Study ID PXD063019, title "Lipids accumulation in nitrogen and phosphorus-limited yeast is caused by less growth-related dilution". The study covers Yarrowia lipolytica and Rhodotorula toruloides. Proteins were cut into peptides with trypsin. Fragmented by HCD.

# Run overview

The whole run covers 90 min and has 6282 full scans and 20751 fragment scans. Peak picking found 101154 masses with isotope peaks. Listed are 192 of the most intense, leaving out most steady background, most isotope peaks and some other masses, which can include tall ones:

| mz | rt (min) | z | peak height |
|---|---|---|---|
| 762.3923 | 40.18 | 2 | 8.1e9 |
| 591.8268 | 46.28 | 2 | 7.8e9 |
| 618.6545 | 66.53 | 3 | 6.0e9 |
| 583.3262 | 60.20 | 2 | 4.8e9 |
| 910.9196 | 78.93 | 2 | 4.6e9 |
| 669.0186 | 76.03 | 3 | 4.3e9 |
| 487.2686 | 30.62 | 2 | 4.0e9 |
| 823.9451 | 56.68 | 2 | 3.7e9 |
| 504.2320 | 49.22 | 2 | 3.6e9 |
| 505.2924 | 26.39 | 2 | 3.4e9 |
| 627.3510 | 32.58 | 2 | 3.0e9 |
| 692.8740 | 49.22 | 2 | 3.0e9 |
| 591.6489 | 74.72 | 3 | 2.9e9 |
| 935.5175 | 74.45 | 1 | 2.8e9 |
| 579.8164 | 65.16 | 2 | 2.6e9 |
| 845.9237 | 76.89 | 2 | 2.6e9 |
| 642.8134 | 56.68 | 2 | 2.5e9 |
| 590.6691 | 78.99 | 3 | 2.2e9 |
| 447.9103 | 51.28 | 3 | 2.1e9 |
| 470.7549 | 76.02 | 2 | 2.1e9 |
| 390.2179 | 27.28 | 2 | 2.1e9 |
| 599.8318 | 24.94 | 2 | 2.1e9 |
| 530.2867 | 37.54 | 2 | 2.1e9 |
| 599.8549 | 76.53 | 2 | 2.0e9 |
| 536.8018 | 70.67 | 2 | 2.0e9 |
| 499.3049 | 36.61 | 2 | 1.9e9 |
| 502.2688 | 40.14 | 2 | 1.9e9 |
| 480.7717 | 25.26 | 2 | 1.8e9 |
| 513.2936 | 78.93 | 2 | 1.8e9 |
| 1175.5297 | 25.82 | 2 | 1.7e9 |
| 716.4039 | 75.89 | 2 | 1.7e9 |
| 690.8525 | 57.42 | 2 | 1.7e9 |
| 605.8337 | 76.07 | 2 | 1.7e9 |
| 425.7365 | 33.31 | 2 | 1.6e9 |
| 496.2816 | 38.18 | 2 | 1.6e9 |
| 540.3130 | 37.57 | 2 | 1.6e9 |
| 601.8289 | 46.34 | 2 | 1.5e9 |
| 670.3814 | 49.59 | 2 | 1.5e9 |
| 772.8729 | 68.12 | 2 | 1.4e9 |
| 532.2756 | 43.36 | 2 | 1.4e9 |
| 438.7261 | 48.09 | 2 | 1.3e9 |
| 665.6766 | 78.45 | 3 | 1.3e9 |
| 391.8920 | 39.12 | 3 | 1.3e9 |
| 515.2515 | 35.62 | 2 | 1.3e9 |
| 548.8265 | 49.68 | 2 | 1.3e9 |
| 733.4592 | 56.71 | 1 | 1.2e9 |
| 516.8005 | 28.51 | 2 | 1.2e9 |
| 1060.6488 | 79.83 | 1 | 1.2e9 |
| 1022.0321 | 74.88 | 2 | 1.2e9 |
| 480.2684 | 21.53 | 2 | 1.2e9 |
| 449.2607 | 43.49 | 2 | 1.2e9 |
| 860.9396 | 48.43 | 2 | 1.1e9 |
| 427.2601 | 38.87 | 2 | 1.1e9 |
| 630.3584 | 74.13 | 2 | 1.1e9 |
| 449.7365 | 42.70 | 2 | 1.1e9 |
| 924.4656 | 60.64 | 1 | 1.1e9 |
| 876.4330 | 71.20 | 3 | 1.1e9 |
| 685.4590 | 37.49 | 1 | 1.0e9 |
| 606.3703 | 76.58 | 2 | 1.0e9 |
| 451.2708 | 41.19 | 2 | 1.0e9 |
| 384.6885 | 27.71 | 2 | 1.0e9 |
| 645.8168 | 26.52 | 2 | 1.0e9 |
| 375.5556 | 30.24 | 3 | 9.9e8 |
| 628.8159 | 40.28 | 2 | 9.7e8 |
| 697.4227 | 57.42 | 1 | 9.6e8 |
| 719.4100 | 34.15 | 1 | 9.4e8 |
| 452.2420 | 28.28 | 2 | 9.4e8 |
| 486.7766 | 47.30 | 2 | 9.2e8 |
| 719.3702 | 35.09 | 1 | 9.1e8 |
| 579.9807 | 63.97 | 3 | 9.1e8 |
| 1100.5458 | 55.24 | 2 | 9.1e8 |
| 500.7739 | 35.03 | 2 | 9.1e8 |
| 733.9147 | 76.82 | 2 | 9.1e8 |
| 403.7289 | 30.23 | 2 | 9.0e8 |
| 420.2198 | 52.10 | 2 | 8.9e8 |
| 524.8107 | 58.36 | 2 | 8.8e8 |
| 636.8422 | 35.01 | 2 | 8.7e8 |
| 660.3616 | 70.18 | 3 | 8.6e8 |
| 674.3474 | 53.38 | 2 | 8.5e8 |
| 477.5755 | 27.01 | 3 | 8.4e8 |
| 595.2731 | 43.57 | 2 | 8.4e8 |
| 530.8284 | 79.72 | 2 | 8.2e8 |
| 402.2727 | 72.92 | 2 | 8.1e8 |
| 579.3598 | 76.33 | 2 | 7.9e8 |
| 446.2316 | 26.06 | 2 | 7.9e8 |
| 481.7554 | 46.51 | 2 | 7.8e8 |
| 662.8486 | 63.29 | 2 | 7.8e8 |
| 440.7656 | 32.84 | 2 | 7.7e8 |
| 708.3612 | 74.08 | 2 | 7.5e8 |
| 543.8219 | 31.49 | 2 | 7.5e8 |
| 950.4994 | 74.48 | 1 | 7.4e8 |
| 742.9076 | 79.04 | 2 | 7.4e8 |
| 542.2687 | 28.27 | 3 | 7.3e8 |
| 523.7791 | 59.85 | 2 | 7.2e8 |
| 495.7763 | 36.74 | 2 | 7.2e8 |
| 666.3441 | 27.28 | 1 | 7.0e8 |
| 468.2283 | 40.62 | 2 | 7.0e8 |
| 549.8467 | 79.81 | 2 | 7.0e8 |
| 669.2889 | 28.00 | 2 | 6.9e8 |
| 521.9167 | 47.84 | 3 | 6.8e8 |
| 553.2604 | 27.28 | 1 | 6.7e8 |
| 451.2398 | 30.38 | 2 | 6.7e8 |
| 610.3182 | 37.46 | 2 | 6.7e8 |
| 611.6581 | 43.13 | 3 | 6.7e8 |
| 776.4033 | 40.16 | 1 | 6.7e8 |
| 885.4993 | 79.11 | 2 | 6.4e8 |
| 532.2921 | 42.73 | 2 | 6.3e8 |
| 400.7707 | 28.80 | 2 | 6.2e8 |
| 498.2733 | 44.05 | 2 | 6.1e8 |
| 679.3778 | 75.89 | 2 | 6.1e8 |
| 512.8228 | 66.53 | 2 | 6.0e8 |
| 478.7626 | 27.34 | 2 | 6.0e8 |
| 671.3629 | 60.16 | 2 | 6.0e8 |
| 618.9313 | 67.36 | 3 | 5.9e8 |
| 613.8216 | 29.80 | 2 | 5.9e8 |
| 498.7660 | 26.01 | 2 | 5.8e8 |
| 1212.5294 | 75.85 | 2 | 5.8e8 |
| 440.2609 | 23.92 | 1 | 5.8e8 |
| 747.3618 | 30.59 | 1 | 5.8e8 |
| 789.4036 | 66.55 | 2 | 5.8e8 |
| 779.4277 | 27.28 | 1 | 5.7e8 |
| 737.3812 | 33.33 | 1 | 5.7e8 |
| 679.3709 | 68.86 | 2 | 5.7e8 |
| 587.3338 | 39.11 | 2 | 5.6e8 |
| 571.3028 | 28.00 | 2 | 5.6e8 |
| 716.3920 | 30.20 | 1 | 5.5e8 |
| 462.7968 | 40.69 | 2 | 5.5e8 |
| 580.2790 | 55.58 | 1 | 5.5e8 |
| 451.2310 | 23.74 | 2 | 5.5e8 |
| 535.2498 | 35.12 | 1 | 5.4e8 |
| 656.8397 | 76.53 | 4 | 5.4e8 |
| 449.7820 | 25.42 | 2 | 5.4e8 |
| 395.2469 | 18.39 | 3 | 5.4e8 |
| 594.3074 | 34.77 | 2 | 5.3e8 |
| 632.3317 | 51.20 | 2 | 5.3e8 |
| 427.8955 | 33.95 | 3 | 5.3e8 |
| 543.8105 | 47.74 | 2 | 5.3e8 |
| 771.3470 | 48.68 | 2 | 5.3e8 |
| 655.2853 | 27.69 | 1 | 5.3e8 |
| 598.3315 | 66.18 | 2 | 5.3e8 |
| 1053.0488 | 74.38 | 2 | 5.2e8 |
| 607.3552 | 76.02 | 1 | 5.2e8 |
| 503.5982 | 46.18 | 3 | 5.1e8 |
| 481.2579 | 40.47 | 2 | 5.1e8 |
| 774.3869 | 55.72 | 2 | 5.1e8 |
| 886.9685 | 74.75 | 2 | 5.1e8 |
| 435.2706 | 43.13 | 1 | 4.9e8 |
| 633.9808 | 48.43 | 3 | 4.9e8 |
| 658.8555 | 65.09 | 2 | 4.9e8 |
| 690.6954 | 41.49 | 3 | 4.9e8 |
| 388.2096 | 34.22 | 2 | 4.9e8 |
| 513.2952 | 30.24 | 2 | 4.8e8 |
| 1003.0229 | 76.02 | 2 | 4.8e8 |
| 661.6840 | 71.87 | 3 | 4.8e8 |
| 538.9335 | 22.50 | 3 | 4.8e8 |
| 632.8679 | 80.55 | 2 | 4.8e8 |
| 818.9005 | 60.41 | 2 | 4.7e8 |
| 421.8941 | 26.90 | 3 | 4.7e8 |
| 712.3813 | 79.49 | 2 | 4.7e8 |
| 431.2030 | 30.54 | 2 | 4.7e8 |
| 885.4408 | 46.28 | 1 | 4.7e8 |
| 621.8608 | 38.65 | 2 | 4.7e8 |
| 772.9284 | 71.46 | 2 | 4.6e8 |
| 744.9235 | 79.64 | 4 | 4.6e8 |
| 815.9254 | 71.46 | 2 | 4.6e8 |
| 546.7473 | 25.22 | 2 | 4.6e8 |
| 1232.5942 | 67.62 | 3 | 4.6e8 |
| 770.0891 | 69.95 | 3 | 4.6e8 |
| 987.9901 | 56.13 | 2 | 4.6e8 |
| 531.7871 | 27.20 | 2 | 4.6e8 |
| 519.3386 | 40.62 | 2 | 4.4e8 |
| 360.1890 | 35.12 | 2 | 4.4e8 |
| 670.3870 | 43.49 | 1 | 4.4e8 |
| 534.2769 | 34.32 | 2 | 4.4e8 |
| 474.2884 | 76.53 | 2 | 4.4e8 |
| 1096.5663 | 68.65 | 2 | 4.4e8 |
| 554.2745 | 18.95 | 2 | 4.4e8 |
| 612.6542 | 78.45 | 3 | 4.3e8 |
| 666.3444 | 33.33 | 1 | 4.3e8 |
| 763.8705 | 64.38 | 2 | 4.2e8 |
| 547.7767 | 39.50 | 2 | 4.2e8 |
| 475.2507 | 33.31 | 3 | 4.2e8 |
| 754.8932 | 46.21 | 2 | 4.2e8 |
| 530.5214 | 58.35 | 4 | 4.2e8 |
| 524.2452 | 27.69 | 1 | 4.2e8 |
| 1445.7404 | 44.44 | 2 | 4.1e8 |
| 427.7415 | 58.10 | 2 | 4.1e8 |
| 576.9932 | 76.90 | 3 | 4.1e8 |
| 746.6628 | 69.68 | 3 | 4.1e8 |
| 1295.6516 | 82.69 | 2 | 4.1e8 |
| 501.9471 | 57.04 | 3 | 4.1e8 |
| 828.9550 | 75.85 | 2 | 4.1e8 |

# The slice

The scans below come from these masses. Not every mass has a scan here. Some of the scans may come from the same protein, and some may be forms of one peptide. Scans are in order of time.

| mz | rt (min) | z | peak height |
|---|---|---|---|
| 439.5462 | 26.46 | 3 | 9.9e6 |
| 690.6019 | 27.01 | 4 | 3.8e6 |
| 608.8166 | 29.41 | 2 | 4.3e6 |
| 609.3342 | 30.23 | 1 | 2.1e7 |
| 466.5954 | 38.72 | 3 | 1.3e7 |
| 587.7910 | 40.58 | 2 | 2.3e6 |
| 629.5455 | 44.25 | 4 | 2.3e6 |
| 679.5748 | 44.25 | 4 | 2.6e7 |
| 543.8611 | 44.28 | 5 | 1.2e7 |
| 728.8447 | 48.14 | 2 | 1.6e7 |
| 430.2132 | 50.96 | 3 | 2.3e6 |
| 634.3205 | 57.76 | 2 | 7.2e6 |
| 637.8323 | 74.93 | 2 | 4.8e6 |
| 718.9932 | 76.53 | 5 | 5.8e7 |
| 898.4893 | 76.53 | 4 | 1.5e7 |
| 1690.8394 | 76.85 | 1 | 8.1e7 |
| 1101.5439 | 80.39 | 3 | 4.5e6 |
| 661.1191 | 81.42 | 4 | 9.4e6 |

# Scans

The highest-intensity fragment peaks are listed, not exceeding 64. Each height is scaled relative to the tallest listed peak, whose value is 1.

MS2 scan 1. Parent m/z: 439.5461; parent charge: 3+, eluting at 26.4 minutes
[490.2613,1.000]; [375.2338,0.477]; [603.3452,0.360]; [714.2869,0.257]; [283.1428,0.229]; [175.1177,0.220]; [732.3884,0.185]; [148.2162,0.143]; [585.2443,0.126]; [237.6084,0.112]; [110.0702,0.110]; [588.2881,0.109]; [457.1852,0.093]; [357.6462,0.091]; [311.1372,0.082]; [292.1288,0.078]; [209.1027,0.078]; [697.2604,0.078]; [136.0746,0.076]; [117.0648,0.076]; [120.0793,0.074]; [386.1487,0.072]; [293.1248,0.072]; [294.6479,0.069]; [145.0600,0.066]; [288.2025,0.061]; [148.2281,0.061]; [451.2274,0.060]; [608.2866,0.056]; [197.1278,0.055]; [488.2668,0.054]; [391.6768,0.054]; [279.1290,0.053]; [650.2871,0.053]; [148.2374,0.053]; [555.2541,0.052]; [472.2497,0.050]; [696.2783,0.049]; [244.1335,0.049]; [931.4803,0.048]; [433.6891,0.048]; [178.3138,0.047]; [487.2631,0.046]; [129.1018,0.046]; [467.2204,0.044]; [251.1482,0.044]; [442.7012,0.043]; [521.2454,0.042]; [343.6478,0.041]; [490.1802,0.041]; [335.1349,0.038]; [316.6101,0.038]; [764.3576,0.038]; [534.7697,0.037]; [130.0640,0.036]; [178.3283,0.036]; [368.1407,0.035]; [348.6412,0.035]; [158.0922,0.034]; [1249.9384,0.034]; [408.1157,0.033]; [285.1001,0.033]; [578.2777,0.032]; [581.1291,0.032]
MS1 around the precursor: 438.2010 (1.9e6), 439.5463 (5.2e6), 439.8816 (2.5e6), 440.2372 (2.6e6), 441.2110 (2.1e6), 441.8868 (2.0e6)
Marked peaks: 175.1177 -> y1 | 288.2025 -> y2 | 375.2338 -> y3 | 490.2613 -> y4 | 603.3452 -> y5 | 732.3884 -> y6 | 931.4803 -> y8 | 534.7697 -> y9(2+) | 608.2866 -> y10(2+) | 386.1487 -> b3 | 457.1852 -> b4 | 585.2443 -> b5 | 293.1248 -> b5(2+) | 714.2869 -> b6 | 357.6462 -> b6(2+) | 158.0922 -> y1-NH3 | 472.2497 -> y4-H2O | 368.1407 -> b3-H2O | 521.2454 -> b5-CH4SO | 650.2871 -> b6-CH4SO | 696.2783 -> b6-H2O | 697.2604 -> b6-NH3 | 348.6412 -> b6-H2O(2+) | 209.1027 -> internal-HA | 285.1001 -> internal-M(+15.99)H | 110.0702 -> imm H
First choice: TM(+15.99)HAQELDSIR 0.99

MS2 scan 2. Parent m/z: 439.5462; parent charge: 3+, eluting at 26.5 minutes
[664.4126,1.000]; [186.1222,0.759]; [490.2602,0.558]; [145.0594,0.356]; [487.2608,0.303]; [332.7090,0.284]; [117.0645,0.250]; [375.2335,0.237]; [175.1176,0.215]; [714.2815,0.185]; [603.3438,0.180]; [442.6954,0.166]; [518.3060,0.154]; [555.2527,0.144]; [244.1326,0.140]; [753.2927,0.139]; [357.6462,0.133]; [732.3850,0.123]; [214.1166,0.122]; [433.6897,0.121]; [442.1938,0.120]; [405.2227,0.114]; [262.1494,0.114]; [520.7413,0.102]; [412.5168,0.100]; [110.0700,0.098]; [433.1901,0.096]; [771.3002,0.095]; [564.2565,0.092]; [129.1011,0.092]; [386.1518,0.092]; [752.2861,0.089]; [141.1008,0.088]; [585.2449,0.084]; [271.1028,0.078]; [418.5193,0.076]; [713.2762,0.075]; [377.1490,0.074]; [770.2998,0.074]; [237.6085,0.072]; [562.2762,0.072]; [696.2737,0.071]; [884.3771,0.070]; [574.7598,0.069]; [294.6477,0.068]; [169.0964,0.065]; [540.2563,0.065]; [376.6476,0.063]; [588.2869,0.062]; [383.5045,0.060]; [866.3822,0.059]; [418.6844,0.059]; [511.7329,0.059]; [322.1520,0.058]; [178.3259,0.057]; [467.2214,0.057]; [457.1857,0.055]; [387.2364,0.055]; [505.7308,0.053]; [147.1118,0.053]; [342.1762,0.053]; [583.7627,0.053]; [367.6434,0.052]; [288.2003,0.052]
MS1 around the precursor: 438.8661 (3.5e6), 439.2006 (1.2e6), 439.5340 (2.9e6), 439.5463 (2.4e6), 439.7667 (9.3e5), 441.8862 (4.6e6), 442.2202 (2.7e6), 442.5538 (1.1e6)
The same precursor as scan 1 and at about the same time. Recurring here: that scan's b6, b6(2+), y1, y2, y3, y4, y5 and y6.
Marked peaks: 175.1176 -> y1 | 288.2003 -> y2 | 375.2335 -> y3 | 490.2602 -> y4 | 603.3438 -> y5 | 732.3850 -> y6 | 386.1518 -> b3 | 457.1857 -> b4 | 585.2449 -> b5 | 714.2815 -> b6 | 357.6462 -> b6(2+) | 322.1520 -> b3-CH4SO | 696.2737 -> b6-H2O | 110.0700 -> imm H
First choice: TM(+15.99)HAQELDSIR 0.99

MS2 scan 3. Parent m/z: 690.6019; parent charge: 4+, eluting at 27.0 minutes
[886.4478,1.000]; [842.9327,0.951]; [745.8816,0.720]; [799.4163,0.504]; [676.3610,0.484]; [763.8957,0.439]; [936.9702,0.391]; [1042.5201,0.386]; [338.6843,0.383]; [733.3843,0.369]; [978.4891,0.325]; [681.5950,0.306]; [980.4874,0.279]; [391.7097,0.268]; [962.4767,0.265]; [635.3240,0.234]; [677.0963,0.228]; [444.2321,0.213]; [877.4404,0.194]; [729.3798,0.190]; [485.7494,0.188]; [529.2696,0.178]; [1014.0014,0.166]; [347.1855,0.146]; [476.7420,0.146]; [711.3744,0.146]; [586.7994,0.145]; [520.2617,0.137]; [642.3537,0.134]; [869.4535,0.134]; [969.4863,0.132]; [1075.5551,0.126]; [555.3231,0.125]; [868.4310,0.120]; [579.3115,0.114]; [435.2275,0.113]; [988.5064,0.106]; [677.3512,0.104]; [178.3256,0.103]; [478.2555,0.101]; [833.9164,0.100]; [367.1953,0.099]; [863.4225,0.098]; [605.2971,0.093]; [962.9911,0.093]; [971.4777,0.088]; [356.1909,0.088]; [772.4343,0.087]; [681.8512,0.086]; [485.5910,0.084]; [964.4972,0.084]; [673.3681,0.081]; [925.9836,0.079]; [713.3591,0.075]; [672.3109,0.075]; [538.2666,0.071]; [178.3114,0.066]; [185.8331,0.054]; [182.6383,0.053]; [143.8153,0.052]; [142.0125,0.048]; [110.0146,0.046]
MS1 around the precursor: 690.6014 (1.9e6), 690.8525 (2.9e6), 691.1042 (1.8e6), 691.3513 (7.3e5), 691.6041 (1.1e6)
Marked peaks: 478.2555 -> y4 | 579.3115 -> y5 | 676.3610 -> y6 | 338.6843 -> y6(2+) | 733.3843 -> y7 | 367.1953 -> y7(2+) | 978.4891 -> y10 | 586.7994 -> y12(2+) | 635.3240 -> y13(2+) | 763.8957 -> y15(2+) | 799.4163 -> y16(2+) | 886.4478 -> y18(2+) | 936.9702 -> y19(2+) | 980.4874 -> y20(2+) | 868.4310 -> y27(3+) | 555.3231 -> b5 | 642.3537 -> b6 | 729.3798 -> b7 | 444.2321 -> b9(2+) | 988.5064 -> b10 | 538.2666 -> b11(2+) | 745.8816 -> b15(2+) | 842.9327 -> b17(2+) | 1014.0014 -> b21(2+) | 1042.5201 -> b22(2+) | 877.4404 -> y18-H2O(2+) | 711.3744 -> b7-H2O | 356.1909 -> b7-H2O(2+) | 391.7097 -> b8-H2O(2+) | 869.4535 -> b9-H2O | 435.2275 -> b9-H2O(2+) | 971.4777 -> b10-NH3 | 485.7494 -> b10-H2O(2+) | 529.2696 -> b11-H2O(2+) | 833.9164 -> b17-H2O(2+) | 925.9836 -> b19-H2O(2+) | 969.4863 -> b20-H2O(2+)
First choice: RPSTLSSASTSSATRPPPSSAGPTTTTR 0.99

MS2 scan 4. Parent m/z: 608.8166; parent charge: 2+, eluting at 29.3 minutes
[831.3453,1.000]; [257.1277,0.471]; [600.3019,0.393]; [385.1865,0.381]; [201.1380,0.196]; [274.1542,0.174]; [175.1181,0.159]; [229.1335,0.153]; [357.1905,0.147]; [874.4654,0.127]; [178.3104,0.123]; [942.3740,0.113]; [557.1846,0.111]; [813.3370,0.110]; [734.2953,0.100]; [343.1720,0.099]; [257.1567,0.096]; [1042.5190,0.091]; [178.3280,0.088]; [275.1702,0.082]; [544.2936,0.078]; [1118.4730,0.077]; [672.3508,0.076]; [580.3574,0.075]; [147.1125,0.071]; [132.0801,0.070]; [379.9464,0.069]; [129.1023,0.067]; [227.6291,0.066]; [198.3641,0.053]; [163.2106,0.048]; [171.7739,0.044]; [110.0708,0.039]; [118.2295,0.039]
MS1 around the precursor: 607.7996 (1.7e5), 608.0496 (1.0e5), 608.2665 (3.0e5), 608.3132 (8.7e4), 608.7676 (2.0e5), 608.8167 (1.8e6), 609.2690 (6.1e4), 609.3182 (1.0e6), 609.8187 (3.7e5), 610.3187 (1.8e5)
Marked peaks: none made
First choice: unknown

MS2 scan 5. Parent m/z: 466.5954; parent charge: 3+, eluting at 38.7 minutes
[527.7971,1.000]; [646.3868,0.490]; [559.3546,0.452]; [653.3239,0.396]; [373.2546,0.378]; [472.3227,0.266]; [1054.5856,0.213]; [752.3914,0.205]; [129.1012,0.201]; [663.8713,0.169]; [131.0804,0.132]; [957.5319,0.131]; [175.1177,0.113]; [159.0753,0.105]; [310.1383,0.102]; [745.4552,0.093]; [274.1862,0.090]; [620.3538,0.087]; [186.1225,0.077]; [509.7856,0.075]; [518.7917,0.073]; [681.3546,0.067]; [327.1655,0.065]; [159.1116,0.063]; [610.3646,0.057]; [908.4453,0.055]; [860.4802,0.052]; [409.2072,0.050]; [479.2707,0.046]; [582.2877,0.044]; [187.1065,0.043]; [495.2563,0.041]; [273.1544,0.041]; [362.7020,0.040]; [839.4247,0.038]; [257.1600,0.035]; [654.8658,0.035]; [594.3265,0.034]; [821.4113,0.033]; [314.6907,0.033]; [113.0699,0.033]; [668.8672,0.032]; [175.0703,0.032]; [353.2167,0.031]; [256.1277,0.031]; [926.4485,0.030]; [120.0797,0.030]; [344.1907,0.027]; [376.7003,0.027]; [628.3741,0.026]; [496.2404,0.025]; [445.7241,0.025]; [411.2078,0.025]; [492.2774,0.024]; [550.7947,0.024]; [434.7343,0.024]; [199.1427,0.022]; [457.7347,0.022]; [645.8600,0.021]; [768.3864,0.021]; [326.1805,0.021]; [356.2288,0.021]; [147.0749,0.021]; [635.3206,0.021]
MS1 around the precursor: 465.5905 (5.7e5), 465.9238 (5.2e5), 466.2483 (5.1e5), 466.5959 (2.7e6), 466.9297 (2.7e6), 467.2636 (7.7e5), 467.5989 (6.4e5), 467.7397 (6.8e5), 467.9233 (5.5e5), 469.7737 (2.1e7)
Marked peaks: 175.1177 -> y1 | 274.1862 -> y2 | 373.2546 -> y3 | 472.3227 -> y4 | 559.3546 -> y5 | 646.3868 -> y6 | 745.4552 -> y7 | 860.4802 -> y8 | 957.5319 -> y9 | 479.2707 -> y9(2+) | 1054.5856 -> y10 | 527.7971 -> y10(2+) | 620.3538 -> y12(2+) | 663.8713 -> y13(2+) | 159.0753 -> b2 | 344.1907 -> b4 | 653.3239 -> b7 | 327.1655 -> b7(2+) | 752.3914 -> b8 | 376.7003 -> b8(2+) | 839.4247 -> b9 | 926.4485 -> b10 | 257.1600 -> y2-NH3 | 356.2288 -> y3-NH3 | 628.3741 -> y6-H2O | 314.6907 -> y6-H2O(2+) | 518.7917 -> y10-H2O(2+) | 654.8658 -> y13-H2O(2+) | 326.1805 -> b4-H2O | 821.4113 -> b9-H2O | 411.2078 -> b9-H2O(2+) | 908.4453 -> b10-H2O | 131.0804 -> a2 | 147.0749 -> internal-SS-CO | 159.1116 -> internal-VS-CO | 175.0703 -> internal-SS | 186.1225 -> internal-GK | 187.1065 -> internal-VS | 199.1427 -> internal-VV | 273.1544 -> internal-SGK | 310.1383 -> internal-PPD | 409.2072 -> internal-PPDV | 496.2404 -> internal-PPDVS
First choice: ASGKPPDVSSVVVR 0.99

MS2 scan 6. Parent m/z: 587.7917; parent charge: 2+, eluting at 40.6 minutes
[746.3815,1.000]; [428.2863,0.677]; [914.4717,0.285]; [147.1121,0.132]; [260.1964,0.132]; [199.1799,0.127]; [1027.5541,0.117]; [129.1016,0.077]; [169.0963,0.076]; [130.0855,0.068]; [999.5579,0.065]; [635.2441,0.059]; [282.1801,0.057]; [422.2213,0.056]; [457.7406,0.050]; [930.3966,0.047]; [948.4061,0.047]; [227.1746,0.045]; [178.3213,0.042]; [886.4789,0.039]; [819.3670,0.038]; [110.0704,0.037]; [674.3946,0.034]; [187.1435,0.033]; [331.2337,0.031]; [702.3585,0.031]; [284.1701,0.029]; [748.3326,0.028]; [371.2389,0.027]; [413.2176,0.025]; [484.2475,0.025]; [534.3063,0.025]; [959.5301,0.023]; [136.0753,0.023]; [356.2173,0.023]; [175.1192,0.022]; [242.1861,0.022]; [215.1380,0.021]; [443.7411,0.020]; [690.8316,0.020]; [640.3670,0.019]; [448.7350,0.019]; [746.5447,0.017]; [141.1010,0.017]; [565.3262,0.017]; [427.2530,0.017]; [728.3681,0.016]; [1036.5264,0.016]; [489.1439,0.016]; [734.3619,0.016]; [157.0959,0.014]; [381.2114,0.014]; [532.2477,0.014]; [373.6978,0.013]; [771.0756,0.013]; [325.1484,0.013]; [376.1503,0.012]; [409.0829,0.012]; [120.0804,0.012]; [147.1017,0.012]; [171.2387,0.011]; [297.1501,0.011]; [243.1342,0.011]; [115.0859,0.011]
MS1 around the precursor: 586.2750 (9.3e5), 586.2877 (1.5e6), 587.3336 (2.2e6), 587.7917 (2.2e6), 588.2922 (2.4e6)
Marked peaks: 147.1121 -> y1 | 284.1701 -> y2 | 413.2176 -> y3 | 484.2475 -> y4 | 635.2441 -> y5 | 748.3326 -> y6 | 819.3670 -> y7 | 948.4061 -> y8 | 227.1746 -> b2 | 356.2173 -> b3 | 427.2530 -> b4 | 129.1016 -> y1-H2O | 130.0855 -> y1-NH3 | 930.3966 -> y8-H2O | 199.1799 -> a2 | 110.0704 -> imm H
First choice: LIEALC(+47.98)AEHK 0.90

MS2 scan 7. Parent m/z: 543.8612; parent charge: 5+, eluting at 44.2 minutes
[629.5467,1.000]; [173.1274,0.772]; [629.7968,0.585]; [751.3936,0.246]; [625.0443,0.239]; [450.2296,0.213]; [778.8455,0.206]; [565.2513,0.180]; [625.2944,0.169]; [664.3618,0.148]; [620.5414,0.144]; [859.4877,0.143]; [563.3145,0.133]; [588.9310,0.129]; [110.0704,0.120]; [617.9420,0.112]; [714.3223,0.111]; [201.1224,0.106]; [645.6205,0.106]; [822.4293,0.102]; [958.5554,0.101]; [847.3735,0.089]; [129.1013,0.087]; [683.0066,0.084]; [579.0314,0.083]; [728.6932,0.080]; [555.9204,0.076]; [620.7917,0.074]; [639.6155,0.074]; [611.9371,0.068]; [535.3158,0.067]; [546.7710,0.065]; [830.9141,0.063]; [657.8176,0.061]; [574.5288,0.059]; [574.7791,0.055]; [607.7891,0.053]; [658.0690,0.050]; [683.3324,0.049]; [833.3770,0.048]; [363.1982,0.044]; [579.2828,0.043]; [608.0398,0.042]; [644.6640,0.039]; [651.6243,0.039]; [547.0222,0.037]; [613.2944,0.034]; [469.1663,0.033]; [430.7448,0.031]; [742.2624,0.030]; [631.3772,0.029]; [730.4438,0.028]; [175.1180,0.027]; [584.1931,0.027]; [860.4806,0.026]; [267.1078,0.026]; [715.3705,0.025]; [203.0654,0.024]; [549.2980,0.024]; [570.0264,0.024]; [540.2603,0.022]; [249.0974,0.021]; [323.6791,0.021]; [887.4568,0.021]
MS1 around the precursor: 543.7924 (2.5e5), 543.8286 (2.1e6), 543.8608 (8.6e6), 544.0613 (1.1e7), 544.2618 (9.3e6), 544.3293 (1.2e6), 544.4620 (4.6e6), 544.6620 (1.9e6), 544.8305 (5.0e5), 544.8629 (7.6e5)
Marked peaks: 175.1180 -> y1 | 363.1982 -> y3 | 450.2296 -> y4 | 563.3145 -> y5 | 664.3618 -> y6 | 751.3936 -> y7 | 822.4293 -> y8 | 830.9141 -> y15(2+) | 887.4568 -> y16(2+) | 644.6640 -> y18(3+) | 683.0066 -> y19(3+) | 728.6932 -> y20(3+) | 201.1224 -> b2 | 323.6791 -> y6-H2O(2+) | 173.1274 -> a2 | 540.2603 -> precursor-H2O(5+) | 469.1663 -> internal-SDEH | 110.0704 -> imm H
First choice: SLSDEHDSALSTLRDEHASTLSSTR 0.99

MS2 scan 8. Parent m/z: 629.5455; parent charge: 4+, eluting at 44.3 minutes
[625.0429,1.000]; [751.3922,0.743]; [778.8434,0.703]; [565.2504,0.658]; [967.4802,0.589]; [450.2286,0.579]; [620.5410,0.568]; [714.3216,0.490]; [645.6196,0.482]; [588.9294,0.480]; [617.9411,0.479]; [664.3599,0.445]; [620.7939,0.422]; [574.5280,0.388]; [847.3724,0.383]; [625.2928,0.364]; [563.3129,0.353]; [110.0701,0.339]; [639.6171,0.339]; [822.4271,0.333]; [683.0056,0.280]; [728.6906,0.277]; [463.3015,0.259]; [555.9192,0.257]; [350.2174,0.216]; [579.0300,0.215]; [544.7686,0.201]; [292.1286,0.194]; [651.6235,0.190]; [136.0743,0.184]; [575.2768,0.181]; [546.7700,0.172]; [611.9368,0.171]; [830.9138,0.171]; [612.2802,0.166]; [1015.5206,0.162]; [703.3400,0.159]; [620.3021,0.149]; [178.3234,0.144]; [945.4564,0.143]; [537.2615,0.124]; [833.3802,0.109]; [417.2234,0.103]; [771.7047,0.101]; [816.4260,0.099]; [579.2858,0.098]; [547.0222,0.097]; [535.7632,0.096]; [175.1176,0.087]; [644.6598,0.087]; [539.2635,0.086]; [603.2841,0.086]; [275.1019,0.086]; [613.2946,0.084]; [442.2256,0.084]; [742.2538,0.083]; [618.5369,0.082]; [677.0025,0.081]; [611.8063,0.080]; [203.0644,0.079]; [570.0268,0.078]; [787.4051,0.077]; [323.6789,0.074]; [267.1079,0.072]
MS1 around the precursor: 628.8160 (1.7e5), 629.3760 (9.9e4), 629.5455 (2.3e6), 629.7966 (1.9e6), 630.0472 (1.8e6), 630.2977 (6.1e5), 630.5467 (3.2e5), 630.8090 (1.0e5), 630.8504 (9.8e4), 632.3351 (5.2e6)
Compared with scan 7, this peptide measures about 200.12 Da lighter. The two peak together, so the shorter may have broken off the longer in the ion source. Recurring here: scan 7's y5, y6, y7, y8, y15(2+), y18(3+), y19(3+) and y20(3+). Moved by the same mass, divided by the ion's charge: that scan's y16(2+) to 787.4051 (y14(2+) here).
Marked peaks: 175.1176 -> y1 | 450.2286 -> y4 | 563.3129 -> y5 | 664.3599 -> y6 | 751.3922 -> y7 | 822.4271 -> y8 | 544.7686 -> y10(2+) | 787.4051 -> y14(2+) | 830.9138 -> y15(2+) | 644.6598 -> y18(3+) | 683.0056 -> y19(3+) | 728.6906 -> y20(3+) | 546.7700 -> y20(4+) | 771.7047 -> y21(3+) | 579.0300 -> y21(4+) | 203.0644 -> b2 | 714.3216 -> b13(2+) | 778.8434 -> b14(2+) | 847.3724 -> b15(2+) | 565.2504 -> b15(3+) | 588.9294 -> b16(3+) | 617.9411 -> b17(3+) | 651.6235 -> b18(3+) | 323.6789 -> y6-H2O(2+) | 535.7632 -> y10-H2O(2+) | 625.0429 -> precursor-H2O(4+) | 625.2928 -> precursor-NH3(4+) | 267.1079 -> internal-EH | 110.0701 -> imm H | 547.0222 -> y20(4+) isotope | 579.2858 -> y21(4+) isotope
First choice: SDEHDSALSTLRDEHASTLSSTR 0.99

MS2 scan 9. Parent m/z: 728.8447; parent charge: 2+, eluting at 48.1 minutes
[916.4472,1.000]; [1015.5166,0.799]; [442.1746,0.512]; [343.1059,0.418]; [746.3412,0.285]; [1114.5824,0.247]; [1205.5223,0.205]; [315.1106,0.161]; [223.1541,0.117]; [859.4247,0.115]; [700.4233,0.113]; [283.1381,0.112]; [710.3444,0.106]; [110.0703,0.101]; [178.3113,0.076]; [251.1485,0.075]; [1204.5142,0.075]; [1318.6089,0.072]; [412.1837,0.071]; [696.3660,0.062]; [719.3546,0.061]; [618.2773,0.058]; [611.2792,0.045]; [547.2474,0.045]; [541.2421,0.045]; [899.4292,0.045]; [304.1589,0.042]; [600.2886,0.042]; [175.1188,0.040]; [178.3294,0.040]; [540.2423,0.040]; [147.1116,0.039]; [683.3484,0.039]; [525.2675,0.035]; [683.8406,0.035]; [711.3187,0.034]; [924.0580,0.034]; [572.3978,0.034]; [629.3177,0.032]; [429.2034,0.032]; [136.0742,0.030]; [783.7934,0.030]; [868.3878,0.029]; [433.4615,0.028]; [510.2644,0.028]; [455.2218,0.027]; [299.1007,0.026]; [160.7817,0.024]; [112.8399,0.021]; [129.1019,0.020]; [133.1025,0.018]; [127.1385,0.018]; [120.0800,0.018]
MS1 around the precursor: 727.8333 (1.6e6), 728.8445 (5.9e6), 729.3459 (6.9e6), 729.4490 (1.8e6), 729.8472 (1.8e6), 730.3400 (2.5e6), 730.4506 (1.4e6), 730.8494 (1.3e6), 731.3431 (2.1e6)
Marked peaks: 175.1188 -> y1 | 304.1589 -> y2 | 547.2474 -> y4 | 618.2773 -> y5 | 746.3412 -> y6 | 859.4247 -> y7 | 916.4472 -> y8 | 1015.5166 -> y9 | 1114.5824 -> y10 | 343.1059 -> b2 | 442.1746 -> b3 | 541.2421 -> b4 | 315.1106 -> a2
First choice: NC(+125.05)VVGIQANEER 0.99

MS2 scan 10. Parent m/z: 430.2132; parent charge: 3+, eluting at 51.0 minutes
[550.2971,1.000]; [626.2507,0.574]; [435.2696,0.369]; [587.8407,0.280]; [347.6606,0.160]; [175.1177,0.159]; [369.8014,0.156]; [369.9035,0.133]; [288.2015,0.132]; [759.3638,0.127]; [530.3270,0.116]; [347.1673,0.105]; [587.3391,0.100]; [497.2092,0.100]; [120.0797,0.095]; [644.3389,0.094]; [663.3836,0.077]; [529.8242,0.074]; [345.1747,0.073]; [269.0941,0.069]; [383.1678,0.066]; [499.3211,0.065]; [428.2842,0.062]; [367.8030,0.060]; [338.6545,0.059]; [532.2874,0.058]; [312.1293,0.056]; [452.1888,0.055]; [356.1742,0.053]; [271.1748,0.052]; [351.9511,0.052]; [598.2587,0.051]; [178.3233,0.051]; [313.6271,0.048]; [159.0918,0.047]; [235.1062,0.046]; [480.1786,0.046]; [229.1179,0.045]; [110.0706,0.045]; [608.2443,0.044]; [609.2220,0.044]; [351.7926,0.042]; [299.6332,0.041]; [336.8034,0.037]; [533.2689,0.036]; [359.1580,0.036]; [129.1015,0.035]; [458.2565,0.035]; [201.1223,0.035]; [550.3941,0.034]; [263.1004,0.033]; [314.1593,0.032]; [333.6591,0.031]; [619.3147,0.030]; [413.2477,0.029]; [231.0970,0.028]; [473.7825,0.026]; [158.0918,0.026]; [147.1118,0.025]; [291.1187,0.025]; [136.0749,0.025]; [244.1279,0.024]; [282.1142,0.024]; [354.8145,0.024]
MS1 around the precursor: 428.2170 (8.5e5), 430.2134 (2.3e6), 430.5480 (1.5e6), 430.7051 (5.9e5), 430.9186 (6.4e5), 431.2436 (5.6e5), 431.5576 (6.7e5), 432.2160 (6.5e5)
Marked peaks: 175.1177 -> y1 | 288.2015 -> y2 | 435.2696 -> y3 | 550.2971 -> y4 | 663.3836 -> y5 | 312.1293 -> b3 | 383.1678 -> b4 | 497.2092 -> b5 | 626.2507 -> b6 | 313.6271 -> b6(2+) | 158.0918 -> y1-NH3 | 271.1748 -> y2-NH3 | 532.2874 -> y4-H2O | 533.2689 -> y4-NH3 | 480.1786 -> b5-NH3 | 608.2443 -> b6-H2O | 609.2220 -> b6-NH3 | 598.2587 -> a6 | 201.1223 -> internal-LD-CO | 229.1179 -> internal-LD | 235.1062 -> internal-DF-CO | 263.1004 -> internal-DF | 452.1888 -> internal-HANE | 110.0706 -> imm H | 120.0797 -> imm F
First choice: SSHANELDFLR 0.99

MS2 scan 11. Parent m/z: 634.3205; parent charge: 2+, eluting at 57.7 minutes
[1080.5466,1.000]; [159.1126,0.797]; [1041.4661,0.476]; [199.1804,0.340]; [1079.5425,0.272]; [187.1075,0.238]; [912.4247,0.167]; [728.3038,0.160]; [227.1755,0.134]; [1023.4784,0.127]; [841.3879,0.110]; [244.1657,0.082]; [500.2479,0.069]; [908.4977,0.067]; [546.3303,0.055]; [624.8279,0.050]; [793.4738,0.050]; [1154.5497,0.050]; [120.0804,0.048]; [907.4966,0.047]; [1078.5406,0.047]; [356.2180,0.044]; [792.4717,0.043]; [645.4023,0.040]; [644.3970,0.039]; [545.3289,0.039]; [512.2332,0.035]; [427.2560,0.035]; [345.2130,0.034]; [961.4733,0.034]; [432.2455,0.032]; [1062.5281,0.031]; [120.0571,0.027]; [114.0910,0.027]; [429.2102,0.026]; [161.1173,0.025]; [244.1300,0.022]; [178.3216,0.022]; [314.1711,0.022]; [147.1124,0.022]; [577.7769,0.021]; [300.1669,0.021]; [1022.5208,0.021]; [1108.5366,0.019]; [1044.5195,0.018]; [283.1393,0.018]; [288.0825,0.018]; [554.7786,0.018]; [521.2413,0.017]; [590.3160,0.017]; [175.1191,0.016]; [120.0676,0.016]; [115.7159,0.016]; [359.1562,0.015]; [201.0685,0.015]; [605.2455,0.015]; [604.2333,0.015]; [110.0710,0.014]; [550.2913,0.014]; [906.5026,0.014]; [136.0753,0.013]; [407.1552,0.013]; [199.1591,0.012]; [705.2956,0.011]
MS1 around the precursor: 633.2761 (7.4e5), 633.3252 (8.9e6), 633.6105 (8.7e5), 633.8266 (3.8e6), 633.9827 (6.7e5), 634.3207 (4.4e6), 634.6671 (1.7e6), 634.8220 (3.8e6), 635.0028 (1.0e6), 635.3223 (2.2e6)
Against scan 6, the neutral mass is about 93.06 Da heavier. Recurring here: that scan's b2, b3, b4 and y1. Moved by the same mass: scan 6's y5 to 728.3038, y6 to 841.3879, y7 to 912.4247, y8 to 1041.4661.
Marked peaks: 147.1124 -> y1 | 300.1669 -> y2 | 429.2102 -> y3 | 500.2479 -> y4 | 728.3038 -> y5 | 841.3879 -> y6 | 912.4247 -> y7 | 1041.4661 -> y8 | 521.2413 -> y8(2+) | 1154.5497 -> y9 | 577.7769 -> y9(2+) | 227.1755 -> b2 | 356.2180 -> b3 | 427.2560 -> b4 | 283.1393 -> y2-NH3 | 512.2332 -> y8-H2O(2+) | 199.1804 -> a2 | 314.1711 -> internal-IEA | 110.0710 -> imm H
First choice: LIEALC(+125.05)AEH(+15.99)K 0.90

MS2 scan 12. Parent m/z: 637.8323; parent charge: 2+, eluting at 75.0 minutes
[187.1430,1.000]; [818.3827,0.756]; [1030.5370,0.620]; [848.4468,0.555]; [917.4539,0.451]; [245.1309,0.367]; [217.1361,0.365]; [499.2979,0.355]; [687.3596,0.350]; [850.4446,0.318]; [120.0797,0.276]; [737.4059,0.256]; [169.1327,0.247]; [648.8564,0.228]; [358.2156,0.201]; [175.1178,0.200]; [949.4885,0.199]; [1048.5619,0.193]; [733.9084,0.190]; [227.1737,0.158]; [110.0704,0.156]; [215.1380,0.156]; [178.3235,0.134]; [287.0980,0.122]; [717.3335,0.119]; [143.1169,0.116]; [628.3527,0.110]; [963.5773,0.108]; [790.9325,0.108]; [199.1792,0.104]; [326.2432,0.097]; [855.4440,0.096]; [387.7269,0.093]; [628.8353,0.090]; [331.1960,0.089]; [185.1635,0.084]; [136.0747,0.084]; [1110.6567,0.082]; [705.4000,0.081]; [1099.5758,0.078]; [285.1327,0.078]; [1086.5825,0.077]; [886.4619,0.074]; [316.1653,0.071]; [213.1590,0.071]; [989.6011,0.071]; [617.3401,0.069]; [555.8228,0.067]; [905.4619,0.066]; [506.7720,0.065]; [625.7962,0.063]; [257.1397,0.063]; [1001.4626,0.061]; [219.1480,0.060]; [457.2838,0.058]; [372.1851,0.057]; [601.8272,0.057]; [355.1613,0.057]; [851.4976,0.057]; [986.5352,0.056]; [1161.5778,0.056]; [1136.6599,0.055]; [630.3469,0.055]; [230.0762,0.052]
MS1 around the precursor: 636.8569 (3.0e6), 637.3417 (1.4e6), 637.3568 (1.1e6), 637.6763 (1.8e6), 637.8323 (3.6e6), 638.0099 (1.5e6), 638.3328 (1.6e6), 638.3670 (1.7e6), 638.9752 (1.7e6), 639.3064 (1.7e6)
Marked peaks: 175.1178 -> y1 | 717.3335 -> y5 | 818.3827 -> y6 | 917.4539 -> y7 | 1030.5370 -> y8 | 1161.5778 -> y9 | 245.1309 -> b2 | 358.2156 -> b3 | 457.2838 -> b4 | 506.7720 -> y8-H2O(2+) | 217.1361 -> a2 | 628.8353 -> precursor-H2O(2+)
First choice: LMLVTC(+125.05)LNSR 0.99

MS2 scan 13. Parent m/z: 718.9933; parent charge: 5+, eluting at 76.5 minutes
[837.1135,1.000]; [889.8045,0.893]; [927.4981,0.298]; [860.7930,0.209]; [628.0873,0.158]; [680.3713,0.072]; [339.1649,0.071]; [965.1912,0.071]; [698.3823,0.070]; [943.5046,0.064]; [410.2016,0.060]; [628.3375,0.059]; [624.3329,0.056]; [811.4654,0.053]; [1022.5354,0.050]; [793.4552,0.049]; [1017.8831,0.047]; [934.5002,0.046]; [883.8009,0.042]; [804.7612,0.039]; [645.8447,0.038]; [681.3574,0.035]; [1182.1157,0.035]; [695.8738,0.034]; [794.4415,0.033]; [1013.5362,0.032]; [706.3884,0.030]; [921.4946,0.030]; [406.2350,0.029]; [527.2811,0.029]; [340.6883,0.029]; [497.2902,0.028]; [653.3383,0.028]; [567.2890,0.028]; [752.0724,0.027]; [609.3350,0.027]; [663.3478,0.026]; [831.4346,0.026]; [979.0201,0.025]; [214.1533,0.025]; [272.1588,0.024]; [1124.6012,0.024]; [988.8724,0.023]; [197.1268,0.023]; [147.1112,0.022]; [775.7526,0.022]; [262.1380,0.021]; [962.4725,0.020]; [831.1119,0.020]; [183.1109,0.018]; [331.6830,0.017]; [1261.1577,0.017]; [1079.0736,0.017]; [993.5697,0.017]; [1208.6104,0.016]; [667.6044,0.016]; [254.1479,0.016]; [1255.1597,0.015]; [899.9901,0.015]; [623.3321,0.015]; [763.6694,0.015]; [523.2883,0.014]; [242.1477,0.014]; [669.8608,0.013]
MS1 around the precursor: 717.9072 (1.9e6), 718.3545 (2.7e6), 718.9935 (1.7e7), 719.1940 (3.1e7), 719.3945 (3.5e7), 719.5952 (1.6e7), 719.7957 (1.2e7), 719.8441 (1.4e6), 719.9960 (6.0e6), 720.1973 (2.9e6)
Marked peaks: 147.1112 -> y1 | 262.1380 -> y2 | 527.2811 -> y5 | 624.3329 -> y6 | 706.3884 -> y20(3+) | 752.0724 -> y21(3+) | 775.7526 -> y22(3+) | 804.7612 -> y23(3+) | 1255.1597 -> y24(2+) | 837.1135 -> y24(3+) | 860.7930 -> y25(3+) | 889.8045 -> y26(3+) | 927.4981 -> y27(3+) | 965.1912 -> y28(3+) | 988.8724 -> y29(3+) | 1017.8831 -> y30(3+) | 242.1477 -> b2 | 698.3823 -> b7 | 811.4654 -> b8 | 339.1649 -> b3-NH3 | 410.2016 -> b4-NH3 | 523.2883 -> b5-NH3 | 609.3350 -> b6-H2O | 680.3713 -> b7-H2O | 681.3574 -> b7-NH3 | 793.4552 -> b8-H2O | 794.4415 -> b8-NH3 | 993.5697 -> b10-H2O | 214.1533 -> a2 | 254.1479 -> internal-ALS-H2O | 272.1588 -> internal-ALS
First choice: QLNALSALLSAPSAHPRPSTPLRPFSAVSPPPADK 0.90

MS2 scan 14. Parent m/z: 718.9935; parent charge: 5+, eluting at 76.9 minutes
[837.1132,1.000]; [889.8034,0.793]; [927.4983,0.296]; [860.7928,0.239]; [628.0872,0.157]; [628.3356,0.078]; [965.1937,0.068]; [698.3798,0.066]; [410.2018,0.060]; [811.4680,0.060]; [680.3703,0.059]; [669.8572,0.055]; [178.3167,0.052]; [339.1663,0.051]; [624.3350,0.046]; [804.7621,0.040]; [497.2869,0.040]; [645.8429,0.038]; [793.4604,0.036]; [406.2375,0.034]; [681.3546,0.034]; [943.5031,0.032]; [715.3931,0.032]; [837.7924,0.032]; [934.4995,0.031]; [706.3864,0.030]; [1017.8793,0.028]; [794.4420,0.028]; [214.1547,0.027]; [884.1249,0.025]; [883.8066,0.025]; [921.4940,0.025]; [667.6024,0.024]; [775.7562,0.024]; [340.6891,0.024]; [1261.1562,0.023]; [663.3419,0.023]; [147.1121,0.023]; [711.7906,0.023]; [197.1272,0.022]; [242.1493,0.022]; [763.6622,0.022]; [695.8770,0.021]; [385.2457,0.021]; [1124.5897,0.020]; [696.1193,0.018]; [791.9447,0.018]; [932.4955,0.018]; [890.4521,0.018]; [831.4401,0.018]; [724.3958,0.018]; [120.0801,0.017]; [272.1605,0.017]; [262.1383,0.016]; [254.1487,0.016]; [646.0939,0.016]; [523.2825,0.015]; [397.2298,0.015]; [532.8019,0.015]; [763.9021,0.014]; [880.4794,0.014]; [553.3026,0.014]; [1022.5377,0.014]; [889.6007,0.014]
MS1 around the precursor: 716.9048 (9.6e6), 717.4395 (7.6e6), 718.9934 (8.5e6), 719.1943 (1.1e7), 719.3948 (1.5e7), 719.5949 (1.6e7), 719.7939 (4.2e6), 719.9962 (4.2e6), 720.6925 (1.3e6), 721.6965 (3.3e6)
Same precursor as scan 13 and at about the same time. Shared peaks include scan 13's y22(3+), y23(3+), y24(3+), y25(3+), y26(3+), y27(3+), y28(3+) and y30(3+).
Marked peaks: 147.1121 -> y1 | 262.1383 -> y2 | 624.3350 -> y6 | 932.4955 -> y18(2+) | 706.3864 -> y20(3+) | 775.7562 -> y22(3+) | 804.7621 -> y23(3+) | 837.1132 -> y24(3+) | 860.7928 -> y25(3+) | 889.8034 -> y26(3+) | 927.4983 -> y27(3+) | 965.1937 -> y28(3+) | 1017.8793 -> y30(3+) | 242.1493 -> b2 | 698.3798 -> b7 | 811.4680 -> b8 | 339.1663 -> b3-NH3 | 410.2018 -> b4-NH3 | 523.2825 -> b5-NH3 | 680.3703 -> b7-H2O | 681.3546 -> b7-NH3 | 793.4604 -> b8-H2O | 794.4420 -> b8-NH3 | 214.1547 -> a2 | 715.3931 -> precursor-H2O(5+) | 254.1487 -> internal-ALS-H2O | 272.1605 -> internal-ALS | 385.2457 -> internal-LSAL | 120.0801 -> imm F
First choice: QLNALSALLSAPSAHPRPSTPLRPFSAVSPPPADK 0.90

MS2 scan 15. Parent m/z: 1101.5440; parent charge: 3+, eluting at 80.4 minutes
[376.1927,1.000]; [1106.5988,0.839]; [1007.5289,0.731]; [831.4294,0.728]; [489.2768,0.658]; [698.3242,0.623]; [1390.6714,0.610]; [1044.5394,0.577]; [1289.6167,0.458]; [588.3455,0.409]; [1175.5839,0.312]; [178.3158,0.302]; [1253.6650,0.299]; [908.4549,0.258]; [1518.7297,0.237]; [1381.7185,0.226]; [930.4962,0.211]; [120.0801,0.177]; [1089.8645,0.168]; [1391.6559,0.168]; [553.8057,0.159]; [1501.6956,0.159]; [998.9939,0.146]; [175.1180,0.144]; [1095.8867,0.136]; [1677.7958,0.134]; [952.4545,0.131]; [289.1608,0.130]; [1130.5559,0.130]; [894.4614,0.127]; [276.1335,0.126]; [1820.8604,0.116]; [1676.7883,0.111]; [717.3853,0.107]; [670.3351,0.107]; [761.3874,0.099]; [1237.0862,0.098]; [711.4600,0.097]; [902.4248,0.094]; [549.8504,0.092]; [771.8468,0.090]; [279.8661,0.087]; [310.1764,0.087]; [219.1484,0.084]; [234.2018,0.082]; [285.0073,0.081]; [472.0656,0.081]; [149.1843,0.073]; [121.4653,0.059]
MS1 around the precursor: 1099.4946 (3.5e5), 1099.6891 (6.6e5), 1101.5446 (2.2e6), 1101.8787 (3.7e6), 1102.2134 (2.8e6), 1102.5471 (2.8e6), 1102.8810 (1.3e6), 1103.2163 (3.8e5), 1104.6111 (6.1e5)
Marked peaks: 175.1180 -> y1 | 289.1608 -> y2 | 376.1927 -> y3 | 489.2768 -> y4 | 588.3455 -> y5 | 717.3853 -> y6 | 831.4294 -> y7 | 930.4962 -> y8 | 1044.5394 -> y9 | 1175.5839 -> y10 | 1289.6167 -> y11 | 1390.6714 -> y12 | 1518.7297 -> y13 | 1676.7883 -> y15 | 1820.8604 -> y17 | 276.1335 -> b5(2+) | 698.3242 -> b6 | 908.4549 -> b8 | 1007.5289 -> b9 | 1106.5988 -> b10 | 553.8057 -> b10(2+) | 1253.6650 -> b11 | 1381.7185 -> b12 | 1501.6956 -> y13-NH3 | 902.4248 -> y17-NH3(2+) | 952.4545 -> y18-H2O(2+) | 761.3874 -> b14-H2O(2+) | 998.9939 -> b19-NH3(2+) | 120.0801 -> imm F | 1677.7958 -> y15 isotope
First choice: IGQDHFPLVVFQTGSGTQTNMNVNEVISNR 0.99

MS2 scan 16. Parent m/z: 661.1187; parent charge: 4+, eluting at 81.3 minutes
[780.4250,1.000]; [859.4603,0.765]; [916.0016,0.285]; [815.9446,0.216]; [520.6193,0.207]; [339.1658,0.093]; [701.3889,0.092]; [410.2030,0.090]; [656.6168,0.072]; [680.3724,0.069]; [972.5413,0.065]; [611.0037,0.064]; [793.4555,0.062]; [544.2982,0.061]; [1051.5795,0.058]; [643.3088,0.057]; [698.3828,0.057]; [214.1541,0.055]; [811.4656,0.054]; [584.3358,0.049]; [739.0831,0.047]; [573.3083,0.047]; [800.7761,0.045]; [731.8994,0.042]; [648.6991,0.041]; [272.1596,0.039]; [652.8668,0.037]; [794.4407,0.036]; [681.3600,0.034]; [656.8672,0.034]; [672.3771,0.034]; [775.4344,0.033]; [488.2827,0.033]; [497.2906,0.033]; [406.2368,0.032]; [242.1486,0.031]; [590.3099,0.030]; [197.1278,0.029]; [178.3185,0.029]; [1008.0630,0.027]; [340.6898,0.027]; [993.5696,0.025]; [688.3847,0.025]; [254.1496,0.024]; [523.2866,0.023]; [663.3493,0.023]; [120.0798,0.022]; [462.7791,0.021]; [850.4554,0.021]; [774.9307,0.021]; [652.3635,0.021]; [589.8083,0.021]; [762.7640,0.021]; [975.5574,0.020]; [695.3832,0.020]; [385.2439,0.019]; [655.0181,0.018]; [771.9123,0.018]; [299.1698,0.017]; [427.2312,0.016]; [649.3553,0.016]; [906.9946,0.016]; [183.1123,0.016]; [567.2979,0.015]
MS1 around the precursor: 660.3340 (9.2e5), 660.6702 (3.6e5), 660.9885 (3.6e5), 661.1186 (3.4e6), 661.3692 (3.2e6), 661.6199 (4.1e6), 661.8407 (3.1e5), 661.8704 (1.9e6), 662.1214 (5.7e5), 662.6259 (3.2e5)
Against scan 13, the neutral mass is about 949.48 Da lighter. Shared peaks include scan 13's b2, b7 and b8. Moved by the same mass, divided by the ion's charge: scan 13's y24(2+) to 780.4250 (y14(2+) here), y24(3+) to 520.6193 (y14(3+) here), y25(3+) to 544.2982 (y15(3+) here), y26(3+) to 573.3083 (y16(3+) here), y27(3+) to 611.0037 (y17(3+) here).
Marked peaks: 584.3358 -> y10(2+) | 652.8668 -> y11(2+) | 688.3847 -> y12(2+) | 731.8994 -> y13(2+) | 780.4250 -> y14(2+) | 520.6193 -> y14(3+) | 815.9446 -> y15(2+) | 544.2982 -> y15(3+) | 859.4603 -> y16(2+) | 573.3083 -> y16(3+) | 916.0016 -> y17(2+) | 611.0037 -> y17(3+) | 972.5413 -> y18(2+) | 648.6991 -> y18(3+) | 1008.0630 -> y19(2+) | 672.3771 -> y19(3+) | 1051.5795 -> y20(2+) | 701.3889 -> y20(3+) | 739.0831 -> y21(3+) | 762.7640 -> y22(3+) | 800.7761 -> y23(3+) | 242.1486 -> b2 | 427.2312 -> b4 | 698.3828 -> b7 | 811.4656 -> b8 | 771.9123 -> y14-NH3(2+) | 850.4554 -> y16-H2O(2+) | 906.9946 -> y17-H2O(2+) | 339.1658 -> b3-NH3 | 410.2030 -> b4-NH3 | 523.2866 -> b5-NH3 | 680.3724 -> b7-H2O | 681.3600 -> b7-NH3 | 793.4555 -> b8-H2O | 794.4407 -> b8-NH3 | 993.5696 -> b10-H2O | 214.1541 -> a2 | 656.6168 -> precursor-H2O(4+) | 656.8672 -> precursor-NH3(4+) | 254.1496 -> internal-ALS-H2O | 272.1596 -> internal-ALS | 299.1698 -> internal-LNA | 385.2439 -> internal-LSAL | 120.0798 -> imm F
First choice: QLNALSALLSAPSAHPRPSTPLRPF 0.99

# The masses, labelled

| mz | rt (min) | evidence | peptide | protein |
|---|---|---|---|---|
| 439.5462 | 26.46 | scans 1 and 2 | TM(+15.99)HAQELDSIR | BY PROTMAP: gi|647401328|emb|CDR47500.1| RHTO0S14e04324g1_1 [Rhodosporidium toruloides] (A0A0K3CAS6) |
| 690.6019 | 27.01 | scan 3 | RPSTLSSASTSSATRPPPSSAGPTTTTR | BY PROTMAP: gi|647401328|emb|CDR47500.1| RHTO0S14e04324g1_1 [Rhodosporidium toruloides] (A0A0K3CAS6) |
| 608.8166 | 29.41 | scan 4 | unlabelled | - |
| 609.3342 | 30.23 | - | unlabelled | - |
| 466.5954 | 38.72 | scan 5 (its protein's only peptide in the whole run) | ASGKPPDVSSVVVR | Proteophosphoglycan ppg4 (A0A0K3CNS1) (rests on one peptide) |
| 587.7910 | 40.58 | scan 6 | LIEALC(+47.98)AEHK | 40S ribosomal protein S12 (A0A511KGH5) |
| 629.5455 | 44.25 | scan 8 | SDEHDSALSTLRDEHASTLSSTR | BY PROTMAP: gi|647401328|emb|CDR47500.1| RHTO0S14e04324g1_1 [Rhodosporidium toruloides] (A0A0K3CAS6) |
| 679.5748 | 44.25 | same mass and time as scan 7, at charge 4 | SLSDEHDSALSTLRDEHASTLSSTR | BY PROTMAP: gi|647401328|emb|CDR47500.1| RHTO0S14e04324g1_1 [Rhodosporidium toruloides] (A0A0K3CAS6) |
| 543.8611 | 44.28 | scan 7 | SLSDEHDSALSTLRDEHASTLSSTR | BY PROTMAP: gi|647401328|emb|CDR47500.1| RHTO0S14e04324g1_1 [Rhodosporidium toruloides] (A0A0K3CAS6) |
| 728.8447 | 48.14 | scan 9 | NC(+125.05)VVGIQANEER | fumarate hydratase (A0A0K3CHZ0) |
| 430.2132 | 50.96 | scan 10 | SSHANELDFLR | BY PROTMAP: gi|647401328|emb|CDR47500.1| RHTO0S14e04324g1_1 [Rhodosporidium toruloides] (A0A0K3CAS6) |
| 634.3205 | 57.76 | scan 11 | LIEALC(+125.05)AEH(+15.99)K | 40S ribosomal protein S12 (A0A511KGH5) |
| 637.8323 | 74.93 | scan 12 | LMLVTC(+125.05)LNSR | fumarate hydratase (A0A0K3CHZ0) |
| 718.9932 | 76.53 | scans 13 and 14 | QLNALSALLSAPSAHPRPSTPLRPFSAVSPPPADK | FGENESH: predicted gene_1.177 protein (A0A0K3CB07) |
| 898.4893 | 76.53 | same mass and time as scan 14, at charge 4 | QLNALSALLSAPSAHPRPSTPLRPFSAVSPPPADK | FGENESH: predicted gene_1.177 protein (A0A0K3CB07) |
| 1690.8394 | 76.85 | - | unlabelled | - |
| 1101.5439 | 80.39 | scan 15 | IGQDHFPLVVFQTGSGTQTNMNVNEVISNR | fumarate hydratase (A0A0K3CHZ0) |
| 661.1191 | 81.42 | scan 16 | QLNALSALLSAPSAHPRPSTPLRPF | FGENESH: predicted gene_1.177 protein (A0A0K3CB07) |

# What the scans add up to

- Scans 1, 2, 3, 7, 8 and 10: 5 peptides of BY PROTMAP: gi|647401328|emb|CDR47500.1| RHTO0S14e04324g1_1 [Rhodosporidium toruloides] (FGENESH: predicted gene_2.675, A0A0K3CAS6). These scans cover residues 215-242, 416-426, 594-604 and 698-722 of its 995 residues.
- Scans 9, 12 and 15: 3 peptides of fumarate hydratase (FGENESH: predicted gene_5.217, A0A0K3CHZ0). These scans cover residues 96-125, 398-409 and 418-427 of its 477 residues.
- Scans 13, 14 and 16: 2 peptides of FGENESH: predicted gene_1.177 protein (FGENESH: predicted gene_1.177, A0A0K3CB07). These scans cover residues 57-91 of its 200 residues.